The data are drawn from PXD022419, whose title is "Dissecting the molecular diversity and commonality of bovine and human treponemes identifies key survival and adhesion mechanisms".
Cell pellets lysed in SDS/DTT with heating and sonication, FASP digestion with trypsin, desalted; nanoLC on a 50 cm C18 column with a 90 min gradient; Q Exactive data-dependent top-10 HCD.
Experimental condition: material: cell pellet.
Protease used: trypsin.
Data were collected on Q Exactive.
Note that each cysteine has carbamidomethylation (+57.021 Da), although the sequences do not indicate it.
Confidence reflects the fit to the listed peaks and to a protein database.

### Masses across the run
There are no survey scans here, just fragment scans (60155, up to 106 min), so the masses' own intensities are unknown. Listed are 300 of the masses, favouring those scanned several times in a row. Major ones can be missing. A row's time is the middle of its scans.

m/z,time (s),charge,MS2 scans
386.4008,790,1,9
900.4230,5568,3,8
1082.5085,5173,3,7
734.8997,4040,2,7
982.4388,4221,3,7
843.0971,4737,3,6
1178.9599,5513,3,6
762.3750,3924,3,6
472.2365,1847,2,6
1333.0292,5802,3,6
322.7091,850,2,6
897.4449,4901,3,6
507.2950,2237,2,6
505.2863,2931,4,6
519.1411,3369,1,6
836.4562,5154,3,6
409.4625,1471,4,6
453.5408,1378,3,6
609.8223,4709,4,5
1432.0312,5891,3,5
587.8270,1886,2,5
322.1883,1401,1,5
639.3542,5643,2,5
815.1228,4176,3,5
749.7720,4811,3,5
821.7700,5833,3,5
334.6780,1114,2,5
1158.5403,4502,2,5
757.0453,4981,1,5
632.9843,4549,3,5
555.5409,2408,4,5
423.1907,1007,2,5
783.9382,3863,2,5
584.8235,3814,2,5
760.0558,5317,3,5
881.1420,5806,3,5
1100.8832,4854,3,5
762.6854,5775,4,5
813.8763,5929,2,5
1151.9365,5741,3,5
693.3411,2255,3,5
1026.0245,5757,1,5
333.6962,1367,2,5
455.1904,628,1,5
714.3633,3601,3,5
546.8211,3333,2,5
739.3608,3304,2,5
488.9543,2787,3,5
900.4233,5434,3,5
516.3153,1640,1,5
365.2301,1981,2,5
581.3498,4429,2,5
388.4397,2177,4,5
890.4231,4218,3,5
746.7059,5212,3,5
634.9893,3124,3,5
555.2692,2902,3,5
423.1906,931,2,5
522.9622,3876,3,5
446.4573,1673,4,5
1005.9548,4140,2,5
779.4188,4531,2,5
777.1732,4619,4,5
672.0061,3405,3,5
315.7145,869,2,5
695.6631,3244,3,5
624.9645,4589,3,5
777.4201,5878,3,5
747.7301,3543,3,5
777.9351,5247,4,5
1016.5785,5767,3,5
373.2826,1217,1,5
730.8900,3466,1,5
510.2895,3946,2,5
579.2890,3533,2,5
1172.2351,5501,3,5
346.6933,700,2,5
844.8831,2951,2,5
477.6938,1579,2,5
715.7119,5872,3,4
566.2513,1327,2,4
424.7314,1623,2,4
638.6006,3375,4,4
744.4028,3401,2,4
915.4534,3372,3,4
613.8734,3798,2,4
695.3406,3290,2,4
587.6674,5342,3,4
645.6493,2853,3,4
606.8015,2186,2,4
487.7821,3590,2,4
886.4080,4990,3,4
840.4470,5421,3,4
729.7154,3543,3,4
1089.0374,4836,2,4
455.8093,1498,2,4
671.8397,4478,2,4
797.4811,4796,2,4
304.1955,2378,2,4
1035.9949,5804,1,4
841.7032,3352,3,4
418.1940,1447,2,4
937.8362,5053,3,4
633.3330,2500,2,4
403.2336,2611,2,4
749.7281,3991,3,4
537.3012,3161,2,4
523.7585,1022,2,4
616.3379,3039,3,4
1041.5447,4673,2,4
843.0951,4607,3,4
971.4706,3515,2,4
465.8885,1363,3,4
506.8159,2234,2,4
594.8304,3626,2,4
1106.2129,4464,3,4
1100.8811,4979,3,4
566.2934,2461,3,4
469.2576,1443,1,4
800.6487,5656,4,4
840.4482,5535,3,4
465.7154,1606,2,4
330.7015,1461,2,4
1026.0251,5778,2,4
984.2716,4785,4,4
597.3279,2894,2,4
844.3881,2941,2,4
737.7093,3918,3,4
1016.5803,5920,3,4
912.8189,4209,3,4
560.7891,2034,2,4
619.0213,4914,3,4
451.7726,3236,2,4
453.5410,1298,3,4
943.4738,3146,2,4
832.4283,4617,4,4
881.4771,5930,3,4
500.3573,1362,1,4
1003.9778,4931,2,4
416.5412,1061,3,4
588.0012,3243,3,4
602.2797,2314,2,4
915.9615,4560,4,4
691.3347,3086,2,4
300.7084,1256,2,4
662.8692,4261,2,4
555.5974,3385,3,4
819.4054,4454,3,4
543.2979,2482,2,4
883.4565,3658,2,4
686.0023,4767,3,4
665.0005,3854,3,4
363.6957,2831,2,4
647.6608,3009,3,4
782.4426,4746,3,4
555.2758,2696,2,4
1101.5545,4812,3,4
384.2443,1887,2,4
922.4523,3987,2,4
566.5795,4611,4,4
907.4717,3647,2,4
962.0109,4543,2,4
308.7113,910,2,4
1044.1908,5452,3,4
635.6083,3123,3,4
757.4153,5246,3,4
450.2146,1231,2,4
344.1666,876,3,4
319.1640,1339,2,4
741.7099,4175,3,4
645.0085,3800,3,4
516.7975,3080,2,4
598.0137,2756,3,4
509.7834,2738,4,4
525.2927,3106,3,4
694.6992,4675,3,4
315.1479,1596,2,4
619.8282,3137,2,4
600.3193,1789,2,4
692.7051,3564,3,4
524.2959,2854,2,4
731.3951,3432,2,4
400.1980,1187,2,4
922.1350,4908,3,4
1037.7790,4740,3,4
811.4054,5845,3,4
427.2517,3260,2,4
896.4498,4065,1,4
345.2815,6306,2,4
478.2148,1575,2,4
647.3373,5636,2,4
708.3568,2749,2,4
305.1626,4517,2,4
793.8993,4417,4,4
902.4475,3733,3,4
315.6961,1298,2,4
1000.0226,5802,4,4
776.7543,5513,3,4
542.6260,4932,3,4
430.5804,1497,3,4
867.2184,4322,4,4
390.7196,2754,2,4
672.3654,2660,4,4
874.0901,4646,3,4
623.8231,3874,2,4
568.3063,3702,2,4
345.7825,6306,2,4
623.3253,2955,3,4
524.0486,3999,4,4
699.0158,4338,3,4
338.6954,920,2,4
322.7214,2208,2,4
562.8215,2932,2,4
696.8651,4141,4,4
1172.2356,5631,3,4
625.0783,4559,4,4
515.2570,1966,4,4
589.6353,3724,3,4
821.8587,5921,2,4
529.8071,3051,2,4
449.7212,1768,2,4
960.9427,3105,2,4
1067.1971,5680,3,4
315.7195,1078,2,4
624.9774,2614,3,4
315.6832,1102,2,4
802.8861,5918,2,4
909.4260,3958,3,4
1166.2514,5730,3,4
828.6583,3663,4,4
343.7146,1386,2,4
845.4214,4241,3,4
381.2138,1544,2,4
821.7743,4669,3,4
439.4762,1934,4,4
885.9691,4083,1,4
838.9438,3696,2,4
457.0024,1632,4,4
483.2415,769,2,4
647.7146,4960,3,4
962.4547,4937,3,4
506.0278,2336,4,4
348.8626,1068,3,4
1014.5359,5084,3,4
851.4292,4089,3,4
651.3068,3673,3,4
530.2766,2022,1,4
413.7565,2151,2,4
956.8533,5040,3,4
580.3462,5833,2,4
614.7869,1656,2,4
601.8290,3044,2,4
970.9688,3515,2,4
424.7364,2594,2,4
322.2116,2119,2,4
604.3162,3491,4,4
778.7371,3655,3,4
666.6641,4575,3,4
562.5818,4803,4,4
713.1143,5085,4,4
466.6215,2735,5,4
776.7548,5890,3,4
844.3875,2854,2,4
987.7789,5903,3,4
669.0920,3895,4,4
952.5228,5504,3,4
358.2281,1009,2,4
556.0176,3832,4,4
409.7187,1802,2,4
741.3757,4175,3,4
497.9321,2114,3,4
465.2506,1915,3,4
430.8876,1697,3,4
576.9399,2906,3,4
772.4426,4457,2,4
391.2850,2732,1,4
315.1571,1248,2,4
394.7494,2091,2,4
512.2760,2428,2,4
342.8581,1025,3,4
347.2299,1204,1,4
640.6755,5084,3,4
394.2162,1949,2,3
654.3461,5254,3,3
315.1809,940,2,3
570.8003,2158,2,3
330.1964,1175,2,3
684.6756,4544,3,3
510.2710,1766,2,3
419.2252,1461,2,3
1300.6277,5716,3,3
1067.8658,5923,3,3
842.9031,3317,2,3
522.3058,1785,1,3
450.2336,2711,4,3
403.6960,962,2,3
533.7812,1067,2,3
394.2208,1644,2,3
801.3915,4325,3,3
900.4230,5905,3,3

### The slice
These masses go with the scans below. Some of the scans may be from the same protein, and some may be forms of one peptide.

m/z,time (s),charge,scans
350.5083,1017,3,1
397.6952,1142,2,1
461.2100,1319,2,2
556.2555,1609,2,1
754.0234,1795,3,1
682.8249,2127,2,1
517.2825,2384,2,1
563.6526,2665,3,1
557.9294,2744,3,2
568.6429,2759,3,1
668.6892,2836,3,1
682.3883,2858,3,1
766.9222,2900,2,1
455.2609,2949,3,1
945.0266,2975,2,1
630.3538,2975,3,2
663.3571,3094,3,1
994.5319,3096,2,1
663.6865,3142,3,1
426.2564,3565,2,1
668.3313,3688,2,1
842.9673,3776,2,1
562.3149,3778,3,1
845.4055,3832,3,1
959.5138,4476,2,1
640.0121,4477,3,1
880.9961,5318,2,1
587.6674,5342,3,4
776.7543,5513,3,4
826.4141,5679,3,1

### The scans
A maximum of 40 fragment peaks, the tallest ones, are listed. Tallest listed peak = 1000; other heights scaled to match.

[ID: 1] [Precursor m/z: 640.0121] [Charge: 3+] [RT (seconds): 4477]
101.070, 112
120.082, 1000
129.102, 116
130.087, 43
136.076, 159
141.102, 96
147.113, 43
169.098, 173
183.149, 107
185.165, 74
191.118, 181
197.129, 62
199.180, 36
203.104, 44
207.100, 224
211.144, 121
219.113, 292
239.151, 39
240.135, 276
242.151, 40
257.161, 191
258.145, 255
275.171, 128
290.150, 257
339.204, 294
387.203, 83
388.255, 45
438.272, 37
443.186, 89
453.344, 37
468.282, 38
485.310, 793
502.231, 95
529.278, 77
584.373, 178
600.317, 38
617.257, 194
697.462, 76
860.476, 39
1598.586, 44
Peptide matches: {"FAAAPAAFDDMLIVPLQK": 0.99}
Assignments: 147.113 = y1; 275.171 = y2; 388.255 = y3; 485.310 = y4; 584.373 = y5; 697.462 = y6; 219.113 = b2; 290.150 = b3; 529.278 = b6; 600.317 = b7; 129.102 = y1-H2O; 130.087 = y1-NH3; 257.161 = y2-H2O; 258.145 = y2-NH3; 468.282 = y4-NH3; 191.118 = a2; 141.102 = int AP-CO; 169.098 = int AP; 183.149 = int PL-CO; 197.129 = int VP; 211.144 = int PL; 240.135 = int AAP; 242.151 = int LQ; 339.204 = int PLQ; 387.203 = int PAAF; 438.272 = int VPLQ; 502.231 = int PAAFD; 617.257 = int PAAFDD; 101.070 = imm Q; 120.082 = imm F

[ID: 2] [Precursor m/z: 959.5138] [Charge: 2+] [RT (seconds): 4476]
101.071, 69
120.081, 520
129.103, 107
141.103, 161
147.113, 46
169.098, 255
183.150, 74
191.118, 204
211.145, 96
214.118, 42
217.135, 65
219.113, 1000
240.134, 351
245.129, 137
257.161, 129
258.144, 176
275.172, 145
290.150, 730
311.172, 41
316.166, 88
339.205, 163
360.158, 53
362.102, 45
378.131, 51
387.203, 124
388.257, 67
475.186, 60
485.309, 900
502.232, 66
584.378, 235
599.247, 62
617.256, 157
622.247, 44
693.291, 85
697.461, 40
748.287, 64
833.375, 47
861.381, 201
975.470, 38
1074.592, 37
The same neutral mass as scan 1, at another charge and at about the same time. Shared peaks include scan 1's b2, b3, y1, y2, y3, y4, y5 and y6.
Peptide matches: {"FAAAPAAFDDMLIVPLQK": 0.90}
Assignments: 147.113 = y1; 275.172 = y2; 388.257 = y3; 485.309 = y4; 584.378 = y5; 697.461 = y6; 219.113 = b2; 290.150 = b3; 129.103 = y1-H2O; 257.161 = y2-H2O; 258.144 = y2-NH3; 191.118 = a2; 141.103 = int AP-CO; 169.098 = int AP; 183.150 = int PL-CO; 211.145 = int PL; 214.118 = int AAA; 240.134 = int AAP; 311.172 = int AAAP; 339.205 = int PLQ; 360.158 = int DML; 362.102 = int DDM; 378.131 = int FDD; 387.203 = int PAAF; 475.186 = int DDML; 502.232 = int PAAFD; 617.256 = int PAAFDD; 101.071 = imm Q; 120.081 = imm F

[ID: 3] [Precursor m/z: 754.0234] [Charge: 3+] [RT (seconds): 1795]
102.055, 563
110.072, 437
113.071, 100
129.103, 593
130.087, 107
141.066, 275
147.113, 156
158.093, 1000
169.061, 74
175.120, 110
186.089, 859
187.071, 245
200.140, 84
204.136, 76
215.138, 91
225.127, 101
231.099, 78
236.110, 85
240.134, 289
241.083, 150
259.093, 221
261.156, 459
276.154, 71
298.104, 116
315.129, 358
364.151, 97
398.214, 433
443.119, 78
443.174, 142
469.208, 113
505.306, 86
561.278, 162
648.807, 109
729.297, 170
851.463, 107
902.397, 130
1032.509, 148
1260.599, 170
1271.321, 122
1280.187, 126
Peptide matches: {"NAEELGEEKNNIQTEYHGGK": 0.90}
Assignments: 147.113 = y1; 204.136 = y2; 261.156 = y3; 398.214 = y4; 561.278 = y5; 1032.509 = y9; 1260.599 = y11; 186.089 = b2; 315.129 = b3; 129.103 = y1-H2O; 130.087 = y1-NH3; 902.397 = y8-NH3; 169.061 = b2-NH3; 298.104 = b3-NH3; 158.093 = a2; 187.071 = int GE; 231.099 = int TE; 241.083 = int EE-H2O; 259.093 = int EE; 102.055 = imm E; 110.072 = imm H

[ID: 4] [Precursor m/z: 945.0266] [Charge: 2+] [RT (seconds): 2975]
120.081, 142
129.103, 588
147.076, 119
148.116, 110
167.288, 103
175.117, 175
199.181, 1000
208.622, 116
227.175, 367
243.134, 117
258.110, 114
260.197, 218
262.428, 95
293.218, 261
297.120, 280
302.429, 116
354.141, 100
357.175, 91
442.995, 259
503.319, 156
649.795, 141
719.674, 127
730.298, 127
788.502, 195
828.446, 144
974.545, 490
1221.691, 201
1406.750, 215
Peptide matches: {"LIEQGGAFVGEATIKDIK": 0.90}
Assignments: 260.197 = y2; 503.319 = y4; 974.545 = y9; 227.175 = b2; 129.103 = y1-H2O; 199.181 = a2; 243.134 = int IE; 258.110 = int EQ; 357.175 = int VGEA; 120.081 = imm F

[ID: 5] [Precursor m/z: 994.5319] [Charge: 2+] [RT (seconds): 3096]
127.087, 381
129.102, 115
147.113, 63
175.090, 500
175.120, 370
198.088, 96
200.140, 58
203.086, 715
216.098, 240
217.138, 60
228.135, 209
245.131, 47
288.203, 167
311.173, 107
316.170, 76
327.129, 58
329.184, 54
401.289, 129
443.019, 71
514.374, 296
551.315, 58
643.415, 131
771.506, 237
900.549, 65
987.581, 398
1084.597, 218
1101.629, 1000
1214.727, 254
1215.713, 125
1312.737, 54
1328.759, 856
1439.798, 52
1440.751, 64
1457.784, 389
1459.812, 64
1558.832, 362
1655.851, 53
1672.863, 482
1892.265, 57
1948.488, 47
Peptide matches: {"AMINTENLNSEKELILR": 0.99}
Assignments: 175.120 = y1; 288.203 = y2; 401.289 = y3; 514.374 = y4; 643.415 = y5; 771.506 = y6; 900.549 = y7; 987.581 = y8; 1101.629 = y9; 551.315 = y9²⁺; 1214.727 = y10; 1328.759 = y11; 1457.784 = y12; 1558.832 = y13; 1672.863 = y14; 203.086 = b2; 316.170 = b3; 1084.597 = y9-NH3; 1439.798 = y12-H2O; 1440.751 = y12-NH3; 1655.851 = y14-NH3; 175.090 = a2; 198.088 = int NT-H2O; 200.140 = int IN-CO; 216.098 = int NT; 217.138 = int MI-CO; 228.135 = int IN; 245.131 = int MI; 311.173 = int INT-H2O; 329.184 = int INT

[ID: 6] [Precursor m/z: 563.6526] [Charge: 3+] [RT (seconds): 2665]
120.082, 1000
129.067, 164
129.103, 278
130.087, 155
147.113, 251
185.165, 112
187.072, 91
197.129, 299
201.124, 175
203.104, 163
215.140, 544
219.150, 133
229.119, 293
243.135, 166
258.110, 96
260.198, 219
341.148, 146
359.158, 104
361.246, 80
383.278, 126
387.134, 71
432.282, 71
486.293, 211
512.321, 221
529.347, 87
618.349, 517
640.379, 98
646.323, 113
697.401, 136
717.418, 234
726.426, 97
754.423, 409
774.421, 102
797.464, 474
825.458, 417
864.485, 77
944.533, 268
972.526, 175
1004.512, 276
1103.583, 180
Peptide matches: {"RLIEQGGAFVGEATIK": 0.99}
Assignments: 147.113 = y1; 260.198 = y2; 361.246 = y3; 432.282 = y4; 618.349 = y6; 717.418 = y7; 864.485 = y8; 383.278 = b3; 512.321 = b4; 640.379 = b5; 697.401 = b6; 754.423 = b7; 825.458 = b8; 972.526 = b9; 129.103 = y1-H2O; 130.087 = y1-NH3; 726.426 = a7; 797.464 = a8; 944.533 = a9; 129.067 = int GA; 187.072 = int GE; 197.129 = int TI-H2O; 215.140 = int TI; 243.135 = int IE; 258.110 = int EQ; 359.158 = int GEAT; 120.082 = imm F

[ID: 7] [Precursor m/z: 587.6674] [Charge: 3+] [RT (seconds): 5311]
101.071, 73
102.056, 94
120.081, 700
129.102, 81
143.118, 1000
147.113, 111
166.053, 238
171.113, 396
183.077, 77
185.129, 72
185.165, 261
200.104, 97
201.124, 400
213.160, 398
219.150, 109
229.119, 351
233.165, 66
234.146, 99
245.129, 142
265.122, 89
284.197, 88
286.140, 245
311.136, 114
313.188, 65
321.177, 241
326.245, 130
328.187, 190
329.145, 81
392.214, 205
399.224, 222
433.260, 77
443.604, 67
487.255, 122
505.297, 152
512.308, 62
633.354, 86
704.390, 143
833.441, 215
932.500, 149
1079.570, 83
Peptide matches: {"GIDIVALFVEAQLASSK": 0.99}
Assignments: 147.113 = y1; 234.146 = y2; 321.177 = y3; 392.214 = y4; 505.297 = y5; 633.354 = y6; 704.390 = y7; 833.441 = y8; 932.500 = y9; 1079.570 = y10; 171.113 = b2; 286.140 = b3; 399.224 = b4; 129.102 = y1-H2O; 143.118 = a2; 185.129 = int AL; 185.165 = int IV-CO; 200.104 = int AQ; 201.124 = int ID-CO; 213.160 = int IV; 229.119 = int ID; 284.197 = int IVA; 311.136 = int EAQ-H2O; 313.188 = int AQL; 328.187 = int DIV; 329.145 = int EAQ; 101.071 = imm Q; 102.056 = imm E; 120.081 = imm F

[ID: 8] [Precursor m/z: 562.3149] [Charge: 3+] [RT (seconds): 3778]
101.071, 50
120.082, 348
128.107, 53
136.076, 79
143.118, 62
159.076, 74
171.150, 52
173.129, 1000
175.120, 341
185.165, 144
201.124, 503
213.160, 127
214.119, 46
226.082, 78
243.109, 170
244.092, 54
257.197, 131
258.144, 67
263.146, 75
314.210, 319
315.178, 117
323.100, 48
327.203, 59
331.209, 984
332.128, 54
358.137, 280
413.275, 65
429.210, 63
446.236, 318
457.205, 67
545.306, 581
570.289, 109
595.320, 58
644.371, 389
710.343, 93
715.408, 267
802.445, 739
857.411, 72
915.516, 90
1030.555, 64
Peptide matches: {"SILVNQDISAVVDGVR": 0.99}
Assignments: 175.120 = y1; 331.209 = y3; 446.236 = y4; 545.306 = y5; 644.371 = y6; 715.408 = y7; 802.445 = y8; 1030.555 = y10; 201.124 = b2; 314.210 = b3; 413.275 = b4; 429.210 = y4-NH3; 173.129 = a2; 159.076 = int SA; 185.165 = int LV-CO; 213.160 = int LV; 214.119 = int VN; 243.109 = int NQ; 244.092 = int QD; 258.144 = int SAV; 327.203 = int LVN; 358.137 = int NQD; 457.205 = int VNQD; 101.071 = imm Q

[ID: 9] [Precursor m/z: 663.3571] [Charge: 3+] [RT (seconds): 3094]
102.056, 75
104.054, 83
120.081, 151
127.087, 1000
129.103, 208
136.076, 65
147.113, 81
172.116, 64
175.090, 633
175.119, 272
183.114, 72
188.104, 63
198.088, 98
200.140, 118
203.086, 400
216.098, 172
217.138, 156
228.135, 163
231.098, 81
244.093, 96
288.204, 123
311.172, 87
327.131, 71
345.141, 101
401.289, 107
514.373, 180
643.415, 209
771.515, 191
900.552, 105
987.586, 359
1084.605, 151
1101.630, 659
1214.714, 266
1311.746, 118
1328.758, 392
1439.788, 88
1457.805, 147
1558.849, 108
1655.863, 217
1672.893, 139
Same neutral mass as scan 5, at another charge and at about the same time. Recurring here: that scan's y7, y8, y9, y10, y11, y12, y13 and y14.
Peptide matches: {"AMINTENLNSEKELILR": 0.99}
Assignments: 175.119 = y1; 288.204 = y2; 401.289 = y3; 514.373 = y4; 643.415 = y5; 771.515 = y6; 900.552 = y7; 987.586 = y8; 1101.630 = y9; 1214.714 = y10; 1328.758 = y11; 1457.805 = y12; 1558.849 = y13; 1672.893 = y14; 203.086 = b2; 1084.605 = y9-NH3; 1439.788 = y12-H2O; 1655.863 = y14-NH3; 175.090 = a2; 188.104 = int NT-CO; 198.088 = int NT-H2O; 200.140 = int IN-CO; 216.098 = int NT; 228.135 = int IN; 231.098 = int TE; 244.093 = int EN; 327.131 = int NTE-H2O; 345.141 = int NTE; 102.056 = imm E; 104.054 = imm M

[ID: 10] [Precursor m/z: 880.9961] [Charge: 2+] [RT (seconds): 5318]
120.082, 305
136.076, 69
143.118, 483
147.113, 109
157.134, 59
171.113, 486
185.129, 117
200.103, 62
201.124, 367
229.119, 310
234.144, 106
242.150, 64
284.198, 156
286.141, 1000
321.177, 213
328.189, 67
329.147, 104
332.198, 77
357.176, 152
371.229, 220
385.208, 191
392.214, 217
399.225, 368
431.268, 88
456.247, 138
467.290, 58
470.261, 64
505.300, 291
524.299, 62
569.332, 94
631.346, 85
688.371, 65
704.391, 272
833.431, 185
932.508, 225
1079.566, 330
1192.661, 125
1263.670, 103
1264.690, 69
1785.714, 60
The same neutral mass as scan 7, at another charge and at about the same time. Shared peaks include that scan's y2, y3, y4, y5, y7, y8, y9 and y10.
Peptide matches: {"GIDIVALFVEAQLASSK": 0.98}
Assignments: 147.113 = y1; 234.144 = y2; 321.177 = y3; 392.214 = y4; 505.300 = y5; 704.391 = y7; 833.431 = y8; 932.508 = y9; 1079.566 = y10; 1192.661 = y11; 171.113 = b2; 286.141 = b3; 399.225 = b4; 569.332 = b6; 143.118 = a2; 371.229 = a4; 157.134 = int AL-CO; 185.129 = int AL; 200.103 = int AQ; 201.124 = int ID-CO; 229.119 = int ID; 242.150 = int QL; 284.198 = int IVA; 328.189 = int DIV; 329.147 = int EAQ; 332.198 = int ALF; 431.268 = int VALF; 120.082 = imm F

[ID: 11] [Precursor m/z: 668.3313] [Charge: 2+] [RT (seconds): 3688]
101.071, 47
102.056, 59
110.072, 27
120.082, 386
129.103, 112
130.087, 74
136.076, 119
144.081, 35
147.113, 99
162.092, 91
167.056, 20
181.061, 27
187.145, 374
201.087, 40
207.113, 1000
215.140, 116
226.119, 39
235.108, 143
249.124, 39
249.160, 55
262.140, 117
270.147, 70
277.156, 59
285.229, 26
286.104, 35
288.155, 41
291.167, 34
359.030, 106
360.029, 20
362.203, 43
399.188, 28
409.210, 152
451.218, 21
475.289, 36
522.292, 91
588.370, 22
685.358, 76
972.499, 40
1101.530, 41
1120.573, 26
Peptide matches: {"SFESSIYLFDK": 0.99}
Assignments: 147.113 = y1; 262.140 = y2; 409.210 = y3; 522.292 = y4; 685.358 = y5; 972.499 = y8; 235.108 = b2; 129.103 = y1-H2O; 130.087 = y1-NH3; 207.113 = a2; 249.160 = int IY-CO; 270.147 = int SSI-H2O; 277.156 = int IY; 288.155 = int SSI; 451.218 = int SSIY; 102.056 = imm E; 120.082 = imm F; 136.076 = imm Y
Probable second peptide in the scan: TLAEEAMLLAGSK [z=2] - 215.140 = b2; 291.167 = y3; 362.203 = y4; 475.289 = y5; 588.370 = y6

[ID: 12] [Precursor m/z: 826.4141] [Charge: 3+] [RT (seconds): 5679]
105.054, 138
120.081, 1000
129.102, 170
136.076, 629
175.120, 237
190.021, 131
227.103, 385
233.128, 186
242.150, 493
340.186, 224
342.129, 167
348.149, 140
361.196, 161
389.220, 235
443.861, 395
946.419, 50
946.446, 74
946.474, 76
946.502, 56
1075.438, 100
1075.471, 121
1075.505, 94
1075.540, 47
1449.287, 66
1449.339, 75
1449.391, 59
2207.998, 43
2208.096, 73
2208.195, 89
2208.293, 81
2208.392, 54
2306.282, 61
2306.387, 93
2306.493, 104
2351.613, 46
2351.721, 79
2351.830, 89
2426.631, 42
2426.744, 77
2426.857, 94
Peptide matches: {"GALFLDPELVSPYEFFQYWR": 0.90}
Assignments: 175.120 = y1; 361.196 = y2; 946.446 = y6; 1075.505 = y7; 242.150 = b3; 389.220 = b4; 227.103 = int PE; 340.186 = int PEL; 342.129 = int DPE; 120.081 = imm F; 136.076 = imm Y

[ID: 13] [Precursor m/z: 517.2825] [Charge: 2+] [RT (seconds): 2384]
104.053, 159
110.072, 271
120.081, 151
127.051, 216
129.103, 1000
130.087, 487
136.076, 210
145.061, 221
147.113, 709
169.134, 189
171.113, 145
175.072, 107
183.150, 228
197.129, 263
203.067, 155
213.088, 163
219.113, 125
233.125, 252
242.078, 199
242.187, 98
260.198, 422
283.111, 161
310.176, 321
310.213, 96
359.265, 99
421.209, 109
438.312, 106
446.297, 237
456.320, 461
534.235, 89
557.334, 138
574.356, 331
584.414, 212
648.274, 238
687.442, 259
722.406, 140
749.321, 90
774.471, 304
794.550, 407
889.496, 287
Peptide matches: {"GSDSLQSVLK": 0.99}
Assignments: 147.113 = y1; 260.198 = y2; 359.265 = y3; 446.297 = y4; 574.356 = y5; 687.442 = y6; 774.471 = y7; 889.496 = y8; 145.061 = b2; 129.103 = y1-H2O; 130.087 = y1-NH3; 242.187 = y2-H2O; 557.334 = y5-NH3; 127.051 = b2-H2O; 242.078 = b3-H2O
Probable second peptide in the scan: TPDSPHNFCTDPIKPVIK [z=4] - 456.320 = y4; 584.414 = y5; 749.321 = b7; 794.550 = y7

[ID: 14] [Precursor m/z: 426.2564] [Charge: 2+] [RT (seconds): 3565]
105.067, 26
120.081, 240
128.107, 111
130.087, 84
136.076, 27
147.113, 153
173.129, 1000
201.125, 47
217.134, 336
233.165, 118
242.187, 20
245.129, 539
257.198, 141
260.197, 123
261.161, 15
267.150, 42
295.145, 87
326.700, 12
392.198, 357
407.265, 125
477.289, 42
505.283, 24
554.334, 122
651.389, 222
Peptide matches: {"SIPFFLK": 0.90}
Assignments: 147.113 = y1; 260.197 = y2; 407.265 = y3; 554.334 = y4; 651.389 = y5; 201.125 = b2; 130.087 = y1-NH3; 242.187 = y2-H2O; 173.129 = a2; 217.134 = int PF-CO; 233.165 = int FL-CO; 245.129 = int PF; 261.161 = int FL; 267.150 = int FF-CO; 295.145 = int FF; 392.198 = int PFF; 505.283 = int IPFF; 120.081 = imm F

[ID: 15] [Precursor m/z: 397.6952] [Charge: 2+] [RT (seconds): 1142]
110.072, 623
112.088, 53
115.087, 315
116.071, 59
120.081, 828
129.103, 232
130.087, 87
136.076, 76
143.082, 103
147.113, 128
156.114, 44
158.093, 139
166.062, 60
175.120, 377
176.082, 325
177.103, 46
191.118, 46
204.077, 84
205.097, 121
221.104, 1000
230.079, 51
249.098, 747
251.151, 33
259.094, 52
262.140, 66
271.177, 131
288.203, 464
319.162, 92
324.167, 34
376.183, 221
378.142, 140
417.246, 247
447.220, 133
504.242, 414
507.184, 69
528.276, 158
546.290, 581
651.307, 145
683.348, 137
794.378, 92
Peptide matches: {"AAFGAGGDK isolated at M+1": 0.90}
Assignments: 147.113 = y1; 262.140 = y2; 319.162 = y3; 376.183 = y4; 447.220 = y5; 504.242 = y6; 651.307 = y7; 143.082 = b2; 129.103 = y1-H2O; 130.087 = y1-NH3; 115.087 = a2; 230.079 = int GGD; 120.081 = imm F

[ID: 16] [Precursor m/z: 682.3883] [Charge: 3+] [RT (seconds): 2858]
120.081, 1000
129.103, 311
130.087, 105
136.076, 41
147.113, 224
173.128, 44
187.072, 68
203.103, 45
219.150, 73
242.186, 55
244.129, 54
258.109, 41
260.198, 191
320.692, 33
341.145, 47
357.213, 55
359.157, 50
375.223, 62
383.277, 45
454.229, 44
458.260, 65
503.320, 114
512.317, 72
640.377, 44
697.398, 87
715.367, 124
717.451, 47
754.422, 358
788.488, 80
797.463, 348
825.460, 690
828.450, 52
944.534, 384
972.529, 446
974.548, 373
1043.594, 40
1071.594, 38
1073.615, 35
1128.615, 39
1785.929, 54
Against scan 4, the neutral mass is about 156.10 Da heavier. Shared peaks include that scan's y2, y4 and y9. Moved by the same mass: scan 4's b2 to 383.277 (b3 here).
Peptide matches: {"RLIEQGGAFVGEATIKDIK": 0.99}
Assignments: 147.113 = y1; 260.198 = y2; 375.223 = y3; 503.320 = y4; 717.451 = y6; 788.488 = y7; 974.548 = y9; 1073.615 = y10; 383.277 = b3; 512.317 = b4; 640.377 = b5; 320.692 = b5²⁺; 697.398 = b6; 754.422 = b7; 825.460 = b8; 972.529 = b9; 1071.594 = b10; 1128.615 = b11; 715.367 = b14²⁺; 1785.929 = b17; 129.103 = y1-H2O; 130.087 = y1-NH3; 242.186 = y2-H2O; 357.213 = y3-H2O; 797.463 = a8; 944.534 = a9; 1043.594 = a10; 187.072 = int GE; 244.129 = int KD; 258.109 = int EQ; 359.157 = int GEAT; 458.260 = int TIKD; 120.081 = imm F

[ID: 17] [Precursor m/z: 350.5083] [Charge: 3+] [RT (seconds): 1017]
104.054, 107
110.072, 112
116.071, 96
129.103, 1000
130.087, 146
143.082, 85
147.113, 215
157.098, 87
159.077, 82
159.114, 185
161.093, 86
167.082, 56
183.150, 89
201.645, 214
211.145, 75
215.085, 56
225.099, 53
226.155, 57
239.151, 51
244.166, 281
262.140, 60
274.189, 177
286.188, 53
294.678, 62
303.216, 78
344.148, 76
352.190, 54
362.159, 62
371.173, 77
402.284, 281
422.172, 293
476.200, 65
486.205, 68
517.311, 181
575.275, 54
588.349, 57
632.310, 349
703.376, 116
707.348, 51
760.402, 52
Peptide matches: {"NTMDADVRK": 0.99}
Assignments: 147.113 = y1; 303.216 = y2; 402.284 = y3; 201.645 = y3²⁺; 517.311 = y4; 588.349 = y5; 294.678 = y5²⁺; 703.376 = y6; 352.190 = y6²⁺; 129.103 = y1-H2O; 130.087 = y1-NH3; 286.188 = y2-NH3; 104.054 = imm M

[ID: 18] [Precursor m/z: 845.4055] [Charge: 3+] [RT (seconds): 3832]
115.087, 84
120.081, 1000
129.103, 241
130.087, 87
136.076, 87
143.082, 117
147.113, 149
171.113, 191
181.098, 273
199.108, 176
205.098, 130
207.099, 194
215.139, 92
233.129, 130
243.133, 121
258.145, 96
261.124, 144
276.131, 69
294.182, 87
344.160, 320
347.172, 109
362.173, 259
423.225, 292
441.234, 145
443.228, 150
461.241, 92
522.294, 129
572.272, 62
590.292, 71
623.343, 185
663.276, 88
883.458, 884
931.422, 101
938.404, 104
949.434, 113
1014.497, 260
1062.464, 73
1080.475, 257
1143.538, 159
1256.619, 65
Peptide matches: {"AAFGAGGDKSSMPTIEMPYTVFEK": 0.99}
Assignments: 147.113 = y1; 423.225 = y3; 522.294 = y4; 623.343 = y5; 883.458 = y7; 1014.497 = y8; 1143.538 = y9; 572.272 = y9²⁺; 1256.619 = y10; 143.082 = b2; 347.172 = b4; 949.434 = b11; 1080.475 = b12; 129.103 = y1-H2O; 130.087 = y1-NH3; 258.145 = y2-H2O; 931.422 = b11-H2O; 1062.464 = b12-H2O; 115.087 = a2; 171.113 = int PT-CO; 181.098 = int PT-H2O; 199.108 = int PT; 205.098 = int FG; 215.139 = int TI; 233.129 = int PY-CO; 243.133 = int IE; 261.124 = int PY; 344.160 = int PYT-H2O; 362.173 = int PYT; 441.234 = int PTIE; 461.241 = int PYTV; 120.081 = imm F; 136.076 = imm Y

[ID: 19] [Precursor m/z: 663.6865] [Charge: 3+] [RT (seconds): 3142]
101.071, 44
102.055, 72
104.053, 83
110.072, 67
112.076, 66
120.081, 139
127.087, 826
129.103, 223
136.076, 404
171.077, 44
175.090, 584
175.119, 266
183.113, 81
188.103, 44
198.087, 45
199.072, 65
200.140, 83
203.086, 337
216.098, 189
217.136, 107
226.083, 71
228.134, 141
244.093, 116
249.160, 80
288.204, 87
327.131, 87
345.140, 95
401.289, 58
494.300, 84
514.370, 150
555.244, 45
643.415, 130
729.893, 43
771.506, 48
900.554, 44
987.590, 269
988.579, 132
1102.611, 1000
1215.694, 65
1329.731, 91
Relative to scan 9, this peptide measures about 0.99 Da heavier. The peaks in common include scan 9's y1, y2, y3, y4, y5, y6, y7 and y8. Shifted by that mass: scan 9's y9 to 1102.611, y10 to 1215.694, y11 to 1329.731.
Peptide matches: {"AMINTENLN(deam)SEKELILR": 0.99}
Assignments: 175.119 = y1; 288.204 = y2; 401.289 = y3; 514.370 = y4; 643.415 = y5; 771.506 = y6; 900.554 = y7; 987.590 = y8; 494.300 = y8²⁺; 1102.611 = y9; 1215.694 = y10; 1329.731 = y11; 729.893 = y12²⁺; 203.086 = b2; 175.090 = a2; 188.103 = int NT-CO; 198.087 = int NT-H2O; 200.140 = int IN-CO; 216.098 = int NT; 226.083 = int EN-H2O; 228.134 = int IN; 244.093 = int EN; 327.131 = int NTE-H2O; 345.140 = int NTE; 102.055 = imm E; 104.053 = imm M

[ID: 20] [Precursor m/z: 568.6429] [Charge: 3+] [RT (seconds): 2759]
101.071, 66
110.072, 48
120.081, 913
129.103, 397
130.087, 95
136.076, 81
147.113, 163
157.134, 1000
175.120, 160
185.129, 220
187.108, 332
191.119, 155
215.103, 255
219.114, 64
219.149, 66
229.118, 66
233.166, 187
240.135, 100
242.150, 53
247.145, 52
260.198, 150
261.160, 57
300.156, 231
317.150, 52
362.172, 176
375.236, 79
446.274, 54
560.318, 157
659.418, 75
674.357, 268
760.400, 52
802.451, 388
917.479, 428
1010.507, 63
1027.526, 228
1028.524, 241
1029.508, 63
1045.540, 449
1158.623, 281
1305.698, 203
Peptide matches: {"AIDVFLQDKNNASLR": 0.99}
Assignments: 175.120 = y1; 375.236 = y3; 446.274 = y4; 560.318 = y5; 674.357 = y6; 802.451 = y7; 917.479 = y8; 1045.540 = y9; 1158.623 = y10; 1305.698 = y11; 760.400 = y13²⁺; 185.129 = b2; 300.156 = b3; 1027.526 = y9-H2O; 1028.524 = y9-NH3; 157.134 = a2; 187.108 = int DV-CO; 215.103 = int DV; 219.149 = int VF-CO; 229.118 = int ID; 233.166 = int FL-CO; 242.150 = int LQ; 247.145 = int VF; 261.160 = int FL; 362.172 = int DVF; 101.071 = imm Q; 120.081 = imm F

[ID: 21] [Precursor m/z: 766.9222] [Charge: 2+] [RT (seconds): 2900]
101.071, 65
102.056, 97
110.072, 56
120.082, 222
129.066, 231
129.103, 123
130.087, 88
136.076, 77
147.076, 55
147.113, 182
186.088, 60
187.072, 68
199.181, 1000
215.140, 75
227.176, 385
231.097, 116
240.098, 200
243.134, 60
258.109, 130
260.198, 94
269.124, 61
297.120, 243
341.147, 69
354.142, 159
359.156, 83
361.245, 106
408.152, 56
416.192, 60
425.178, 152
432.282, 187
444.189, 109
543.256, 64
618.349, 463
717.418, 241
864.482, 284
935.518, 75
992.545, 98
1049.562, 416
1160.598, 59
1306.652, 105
Against scan 6, this peptide measures about 156.11 Da lighter. Recurring here: scan 6's y1, y2, y3, y4, y6, y7 and y8. Shifted by that mass: that scan's b3 to 227.176 (b2 here).
Peptide matches: {"LIEQGGAFVGEATIK": 0.99}
Assignments: 147.113 = y1; 260.198 = y2; 361.245 = y3; 432.282 = y4; 618.349 = y6; 717.418 = y7; 864.482 = y8; 935.518 = y9; 992.545 = y10; 1049.562 = y11; 1306.652 = y13; 227.176 = b2; 129.103 = y1-H2O; 130.087 = y1-NH3; 1160.598 = y12-NH3; 199.181 = a2; 129.066 = int GA; 186.088 = int QG; 187.072 = int GE; 215.140 = int TI; 240.098 = int EQ-H2O; 243.134 = int IE; 258.109 = int EQ; 359.156 = int GEAT; 101.071 = imm Q; 102.056 = imm E; 120.082 = imm F

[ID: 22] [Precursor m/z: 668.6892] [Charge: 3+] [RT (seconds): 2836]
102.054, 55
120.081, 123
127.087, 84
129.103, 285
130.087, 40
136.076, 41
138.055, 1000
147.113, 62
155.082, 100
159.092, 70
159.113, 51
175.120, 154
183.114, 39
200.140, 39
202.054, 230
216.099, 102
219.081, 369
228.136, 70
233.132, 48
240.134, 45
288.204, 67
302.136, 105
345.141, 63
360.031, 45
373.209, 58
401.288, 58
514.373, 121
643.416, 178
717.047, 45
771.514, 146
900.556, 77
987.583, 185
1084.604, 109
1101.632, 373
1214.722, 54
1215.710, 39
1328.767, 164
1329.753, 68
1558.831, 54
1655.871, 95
Compared with scan 9, the neutral mass is about 16.00 Da heavier. The peaks in common include that scan's y4, y5, y6, y7, y8, y9, y10 and y11. Shifted by that mass: that scan's b2 to 219.081.
Peptide matches: {"AM(ox)INTENLNSEKELILR": 0.99}
Assignments: 175.120 = y1; 288.204 = y2; 401.288 = y3; 514.373 = y4; 643.416 = y5; 771.514 = y6; 900.556 = y7; 987.583 = y8; 1101.632 = y9; 1214.722 = y10; 1328.767 = y11; 219.081 = b2; 1084.604 = y9-NH3; 1655.871 = y14-NH3; 155.082 = b2-CH4SO; 200.140 = int IN-CO; 216.099 = int NT; 228.136 = int IN; 345.141 = int NTE; 102.054 = imm E

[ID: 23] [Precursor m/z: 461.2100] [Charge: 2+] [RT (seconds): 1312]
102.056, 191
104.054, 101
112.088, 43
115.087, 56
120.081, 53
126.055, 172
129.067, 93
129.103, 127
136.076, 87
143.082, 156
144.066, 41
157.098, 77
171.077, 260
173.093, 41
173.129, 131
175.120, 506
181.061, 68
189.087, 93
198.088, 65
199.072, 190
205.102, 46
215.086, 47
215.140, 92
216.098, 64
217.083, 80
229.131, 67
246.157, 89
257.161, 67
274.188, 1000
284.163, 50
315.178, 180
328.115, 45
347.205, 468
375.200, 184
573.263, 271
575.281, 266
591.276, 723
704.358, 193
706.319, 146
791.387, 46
Relative to scan 17, the neutral mass is about 128.10 Da lighter. Shifted by that mass: scan 17's y2 to 175.120 (y1 here), y3 to 274.188 (y2 here), y6 to 575.281 (y5 here).
Peptide matches: {"NTMDADVR": 0.98}
Assignments: 175.120 = y1; 274.188 = y2; 575.281 = y5; 706.319 = y6; 216.098 = b2; 257.161 = y2-NH3; 198.088 = b2-H2O; 199.072 = b2-NH3; 104.054 = imm M; 112.088 = imm R-NH3
Probable second peptide in the scan: ESIEDTAR [z=2] - 217.083 = b2; 246.157 = y2; 347.205 = y3; 591.276 = y5; 704.358 = y6; 791.387 = y7

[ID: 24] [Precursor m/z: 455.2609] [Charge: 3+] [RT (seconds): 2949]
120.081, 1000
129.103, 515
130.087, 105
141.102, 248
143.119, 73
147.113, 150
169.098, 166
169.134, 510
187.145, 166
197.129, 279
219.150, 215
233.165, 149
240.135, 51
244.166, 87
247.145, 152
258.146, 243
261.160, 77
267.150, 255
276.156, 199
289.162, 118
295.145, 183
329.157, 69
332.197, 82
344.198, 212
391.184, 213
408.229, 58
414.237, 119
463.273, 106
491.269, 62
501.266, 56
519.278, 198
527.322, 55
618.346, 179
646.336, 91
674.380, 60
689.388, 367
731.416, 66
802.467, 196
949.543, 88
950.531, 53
Peptide matches: {"APVFFIAVKDEK": 0.99}
Assignments: 147.113 = y1; 276.156 = y2; 391.184 = y3; 519.278 = y4; 618.346 = y5; 689.388 = y6; 802.467 = y7; 949.543 = y8; 169.098 = b2; 129.103 = y1-H2O; 130.087 = y1-NH3; 258.146 = y2-H2O; 501.266 = y4-H2O; 141.102 = a2; 169.134 = int PV-CO; 197.129 = int PV; 219.150 = int VF-CO; 233.165 = int FI-CO; 247.145 = int VF; 261.160 = int FI; 267.150 = int FF-CO; 295.145 = int FF; 332.197 = int FIA; 344.198 = int PVF; 408.229 = int FFI; 414.237 = int AVKD; 491.269 = int PVFF; 120.081 = imm F

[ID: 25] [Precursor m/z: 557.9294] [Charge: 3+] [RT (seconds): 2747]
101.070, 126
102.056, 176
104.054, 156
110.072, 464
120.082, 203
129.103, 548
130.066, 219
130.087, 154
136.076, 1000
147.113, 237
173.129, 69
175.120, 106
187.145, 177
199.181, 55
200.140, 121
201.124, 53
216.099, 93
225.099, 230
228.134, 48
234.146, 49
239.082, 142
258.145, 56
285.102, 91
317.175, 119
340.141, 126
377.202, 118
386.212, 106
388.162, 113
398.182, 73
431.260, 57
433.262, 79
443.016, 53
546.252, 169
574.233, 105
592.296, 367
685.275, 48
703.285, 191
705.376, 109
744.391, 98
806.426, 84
Peptide matches: {"HSYWEYTLSQTEK": 0.99}
Assignments: 147.113 = y1; 377.202 = y3; 592.296 = y5; 705.376 = y6; 806.426 = y7; 225.099 = b2; 388.162 = b3; 703.285 = b5; 129.103 = y1-H2O; 130.087 = y1-NH3; 258.145 = y2-H2O; 130.066 = y2-NH3²⁺; 685.275 = b5-H2O; 173.129 = int LS-CO; 201.124 = int LS; 216.099 = int SQ; 101.070 = imm Q; 102.056 = imm E; 110.072 = imm H; 136.076 = imm Y

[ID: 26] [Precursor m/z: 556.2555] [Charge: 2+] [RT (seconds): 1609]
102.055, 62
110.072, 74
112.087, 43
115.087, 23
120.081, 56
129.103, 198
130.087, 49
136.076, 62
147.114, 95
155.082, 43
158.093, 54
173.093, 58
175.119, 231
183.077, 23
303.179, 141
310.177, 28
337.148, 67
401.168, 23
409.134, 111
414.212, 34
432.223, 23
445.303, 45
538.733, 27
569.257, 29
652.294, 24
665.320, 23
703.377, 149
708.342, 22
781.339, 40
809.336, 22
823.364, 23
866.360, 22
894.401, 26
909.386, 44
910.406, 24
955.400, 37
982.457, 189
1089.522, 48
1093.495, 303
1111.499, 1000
Peptide matches: {"EAADSALEGAR and a sodium ion in place of a proton (+21.982 Da), position not fixed by the fragments": 0.90}
Assignments: 175.119 = y1; 303.179 = y3; 432.223 = y4; 703.377 = y7; 982.457 = y10; 409.134 = b4; 809.336 = b8; 866.360 = b9; 158.093 = y1-NH3; 414.212 = y4-H2O; 823.364 = y8-NH3; 894.401 = y9-NH3; 183.077 = b2-H2O; 102.055 = a1; 173.093 = a2; 781.339 = a8; 1111.499 = parent; 112.087 = imm R-NH3

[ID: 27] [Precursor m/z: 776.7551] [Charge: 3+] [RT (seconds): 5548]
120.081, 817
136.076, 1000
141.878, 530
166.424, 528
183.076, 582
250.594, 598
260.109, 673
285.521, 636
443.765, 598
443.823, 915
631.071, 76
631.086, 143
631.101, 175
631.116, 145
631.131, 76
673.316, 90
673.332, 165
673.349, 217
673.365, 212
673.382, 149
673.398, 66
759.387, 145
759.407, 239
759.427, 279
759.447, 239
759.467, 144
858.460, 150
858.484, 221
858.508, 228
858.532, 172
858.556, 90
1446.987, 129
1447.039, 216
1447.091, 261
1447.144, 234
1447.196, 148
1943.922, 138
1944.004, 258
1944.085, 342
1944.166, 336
Peptide matches: no confident match

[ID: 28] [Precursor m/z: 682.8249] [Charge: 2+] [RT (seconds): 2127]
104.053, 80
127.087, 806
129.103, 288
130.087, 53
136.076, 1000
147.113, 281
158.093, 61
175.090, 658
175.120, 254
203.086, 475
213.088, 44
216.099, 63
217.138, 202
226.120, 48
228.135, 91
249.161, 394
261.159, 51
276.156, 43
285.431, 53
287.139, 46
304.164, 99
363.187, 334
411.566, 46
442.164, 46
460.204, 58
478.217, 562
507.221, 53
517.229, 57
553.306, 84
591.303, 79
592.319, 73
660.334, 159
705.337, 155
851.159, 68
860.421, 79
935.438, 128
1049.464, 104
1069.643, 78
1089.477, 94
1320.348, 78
Against scan 19, the neutral mass is about 624.40 Da lighter. Shared peaks include scan 19's b2. Moved by the same mass: scan 19's y7 to 276.156 (y2 here), y8 to 363.187 (y3 here), y9 to 478.217 (y4 here), y10 to 591.303 (y5 here), y11 to 705.337 (y6 here).
Peptide matches: {"AMINTENLN(deam)SEK": 0.98}
Assignments: 147.113 = y1; 276.156 = y2; 363.187 = y3; 478.217 = y4; 591.303 = y5; 705.337 = y6; 935.438 = y8; 1049.464 = y9; 203.086 = b2; 1089.477 = b10; 129.103 = y1-H2O; 130.087 = y1-NH3; 460.204 = y4-H2O; 175.090 = a2; 216.099 = int NT; 228.135 = int IN; 104.053 = imm M

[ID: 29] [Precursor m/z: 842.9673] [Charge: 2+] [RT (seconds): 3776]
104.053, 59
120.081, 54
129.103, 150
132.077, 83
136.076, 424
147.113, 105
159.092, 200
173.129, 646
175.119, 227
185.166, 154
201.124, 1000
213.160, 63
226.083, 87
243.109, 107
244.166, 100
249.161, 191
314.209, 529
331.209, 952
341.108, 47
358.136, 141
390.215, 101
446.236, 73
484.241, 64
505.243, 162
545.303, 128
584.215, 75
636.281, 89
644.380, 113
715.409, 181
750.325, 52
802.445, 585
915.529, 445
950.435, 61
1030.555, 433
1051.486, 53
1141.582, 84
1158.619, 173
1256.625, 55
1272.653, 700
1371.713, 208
The same neutral mass as scan 8, in a different charge state and at about the same time. Recurring here: that scan's y1, y3, y4, y5, y6, y7, y8 and y10.
Peptide matches: {"SILVNQDISAVVDGVR": 0.99}
Assignments: 175.119 = y1; 331.209 = y3; 446.236 = y4; 545.303 = y5; 644.380 = y6; 715.409 = y7; 802.445 = y8; 915.529 = y9; 1030.555 = y10; 1158.619 = y11; 1272.653 = y12; 1371.713 = y13; 201.124 = b2; 314.209 = b3; 1141.582 = y11-NH3; 173.129 = a2; 185.166 = int LV-CO; 213.160 = int LV; 243.109 = int NQ; 358.136 = int NQD

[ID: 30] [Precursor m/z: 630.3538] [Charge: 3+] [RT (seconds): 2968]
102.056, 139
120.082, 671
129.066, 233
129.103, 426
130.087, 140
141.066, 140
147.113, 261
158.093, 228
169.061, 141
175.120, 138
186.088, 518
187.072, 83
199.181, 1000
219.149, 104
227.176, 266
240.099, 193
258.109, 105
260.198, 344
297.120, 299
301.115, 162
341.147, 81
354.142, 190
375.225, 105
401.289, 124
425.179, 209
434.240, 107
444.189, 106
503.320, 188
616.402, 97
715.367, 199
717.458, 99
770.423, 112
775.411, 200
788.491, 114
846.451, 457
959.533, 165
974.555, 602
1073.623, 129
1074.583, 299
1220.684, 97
Same neutral mass as scan 4, at another charge and at about the same time. Recurring here: scan 4's b2, y2, y4 and y9.
Peptide matches: {"LIEQGGAFVGEATIKDIK": 0.99}
Assignments: 147.113 = y1; 260.198 = y2; 375.225 = y3; 503.320 = y4; 616.402 = y5; 717.458 = y6; 788.491 = y7; 974.555 = y9; 1073.623 = y10; 1220.684 = y11; 227.176 = b2; 129.103 = y1-H2O; 130.087 = y1-NH3; 199.181 = a2; 129.066 = int GA; 169.061 = int GE-H2O; 187.072 = int GE; 240.099 = int EQ-H2O; 258.109 = int EQ; 102.056 = imm E; 120.082 = imm F
Probable second peptide in the scan: NADIACVDIIR [z=2] - 175.120 = y1; 186.088 = b2; 301.115 = b3; 401.289 = y3; 775.411 = y6; 846.451 = y7; 959.533 = y8

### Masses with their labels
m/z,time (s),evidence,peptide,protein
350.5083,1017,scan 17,NTMDADVRK,tyrS
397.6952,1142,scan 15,AAFGAGGDK isolated at M+1,tyrS
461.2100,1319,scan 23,NTMDADVR,tyrS
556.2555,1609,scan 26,EAADSALEGAR with a sodium ion in place of a proton (+21.982 Da) (unlocalised),tyrS
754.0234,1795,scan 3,NAEELGEEKNNIQTEYHGGK,FG-GAP repeat protein (A0A0B7GVG0)
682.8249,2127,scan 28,AMINTENLN(deam)SEK,tyrS
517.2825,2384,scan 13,GSDSLQSVLK,FG-GAP repeat protein (A0A0B7GVG0)
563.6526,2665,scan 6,RLIEQGGAFVGEATIK,tyrS
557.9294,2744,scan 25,HSYWEYTLSQTEK,FG-GAP repeat protein (A0A0B7GVG0)
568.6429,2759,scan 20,AIDVFLQDKNNASLR,FG-GAP repeat protein (A0A0B7GVG0)
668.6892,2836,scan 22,AM(ox)INTENLNSEKELILR,tyrS
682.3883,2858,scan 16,RLIEQGGAFVGEATIKDIK,tyrS
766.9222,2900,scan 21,LIEQGGAFVGEATIK,tyrS
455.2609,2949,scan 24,APVFFIAVKDEK,FG-GAP repeat protein (A0A0B7GVG0)
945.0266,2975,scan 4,LIEQGGAFVGEATIKDIK,tyrS
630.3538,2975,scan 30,LIEQGGAFVGEATIKDIK,tyrS
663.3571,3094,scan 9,AMINTENLNSEKELILR,tyrS
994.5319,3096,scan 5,AMINTENLNSEKELILR,tyrS
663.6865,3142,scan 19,AMINTENLN(deam)SEKELILR,tyrS
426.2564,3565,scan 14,SIPFFLK,FG-GAP repeat protein (A0A0B7GVG0)
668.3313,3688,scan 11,SFESSIYLFDK,FG-GAP repeat protein (A0A0B7GVG0)
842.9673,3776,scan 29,SILVNQDISAVVDGVR,FG-GAP repeat protein (A0A0B7GVG0)
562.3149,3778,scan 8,SILVNQDISAVVDGVR,FG-GAP repeat protein (A0A0B7GVG0)
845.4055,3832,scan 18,AAFGAGGDKSSMPTIEMPYTVFEK,tyrS
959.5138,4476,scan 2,FAAAPAAFDDMLIVPLQK,FG-GAP repeat protein (A0A0B7GVG0)
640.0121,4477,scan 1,FAAAPAAFDDMLIVPLQK,FG-GAP repeat protein (A0A0B7GVG0)
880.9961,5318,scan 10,GIDIVALFVEAQLASSK,tyrS
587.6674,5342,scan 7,GIDIVALFVEAQLASSK,tyrS
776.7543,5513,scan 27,unassigned,-
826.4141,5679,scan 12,GALFLDPELVSPYEFFQYWR,tyrS

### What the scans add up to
- Scans 1, 2, 3, 8, 11, 13, 14, 20, 24, 25 and 29: 9 peptides of FG-GAP repeat protein (TPHV1_20059, A0A0B7GVG0, Treponema phagedenis). These scans cover residues 47-66, 137-151, 227-239, 432-443, 455-470, 552-568, 700-717 and 757-767 of its 949 residues.
- Scans 4, 5, 6, 7, 9, 10, 12, 15, 16, 17, 18, 19, 21, 22, 23, 26, 28 and 30: 13 peptides of Tyrosine--tRNA ligase (tyrS, A0A0B7H1I0, Treponema phagedenis). These scans cover residues 235-263, 303-354 and 359-394 of its 406 residues.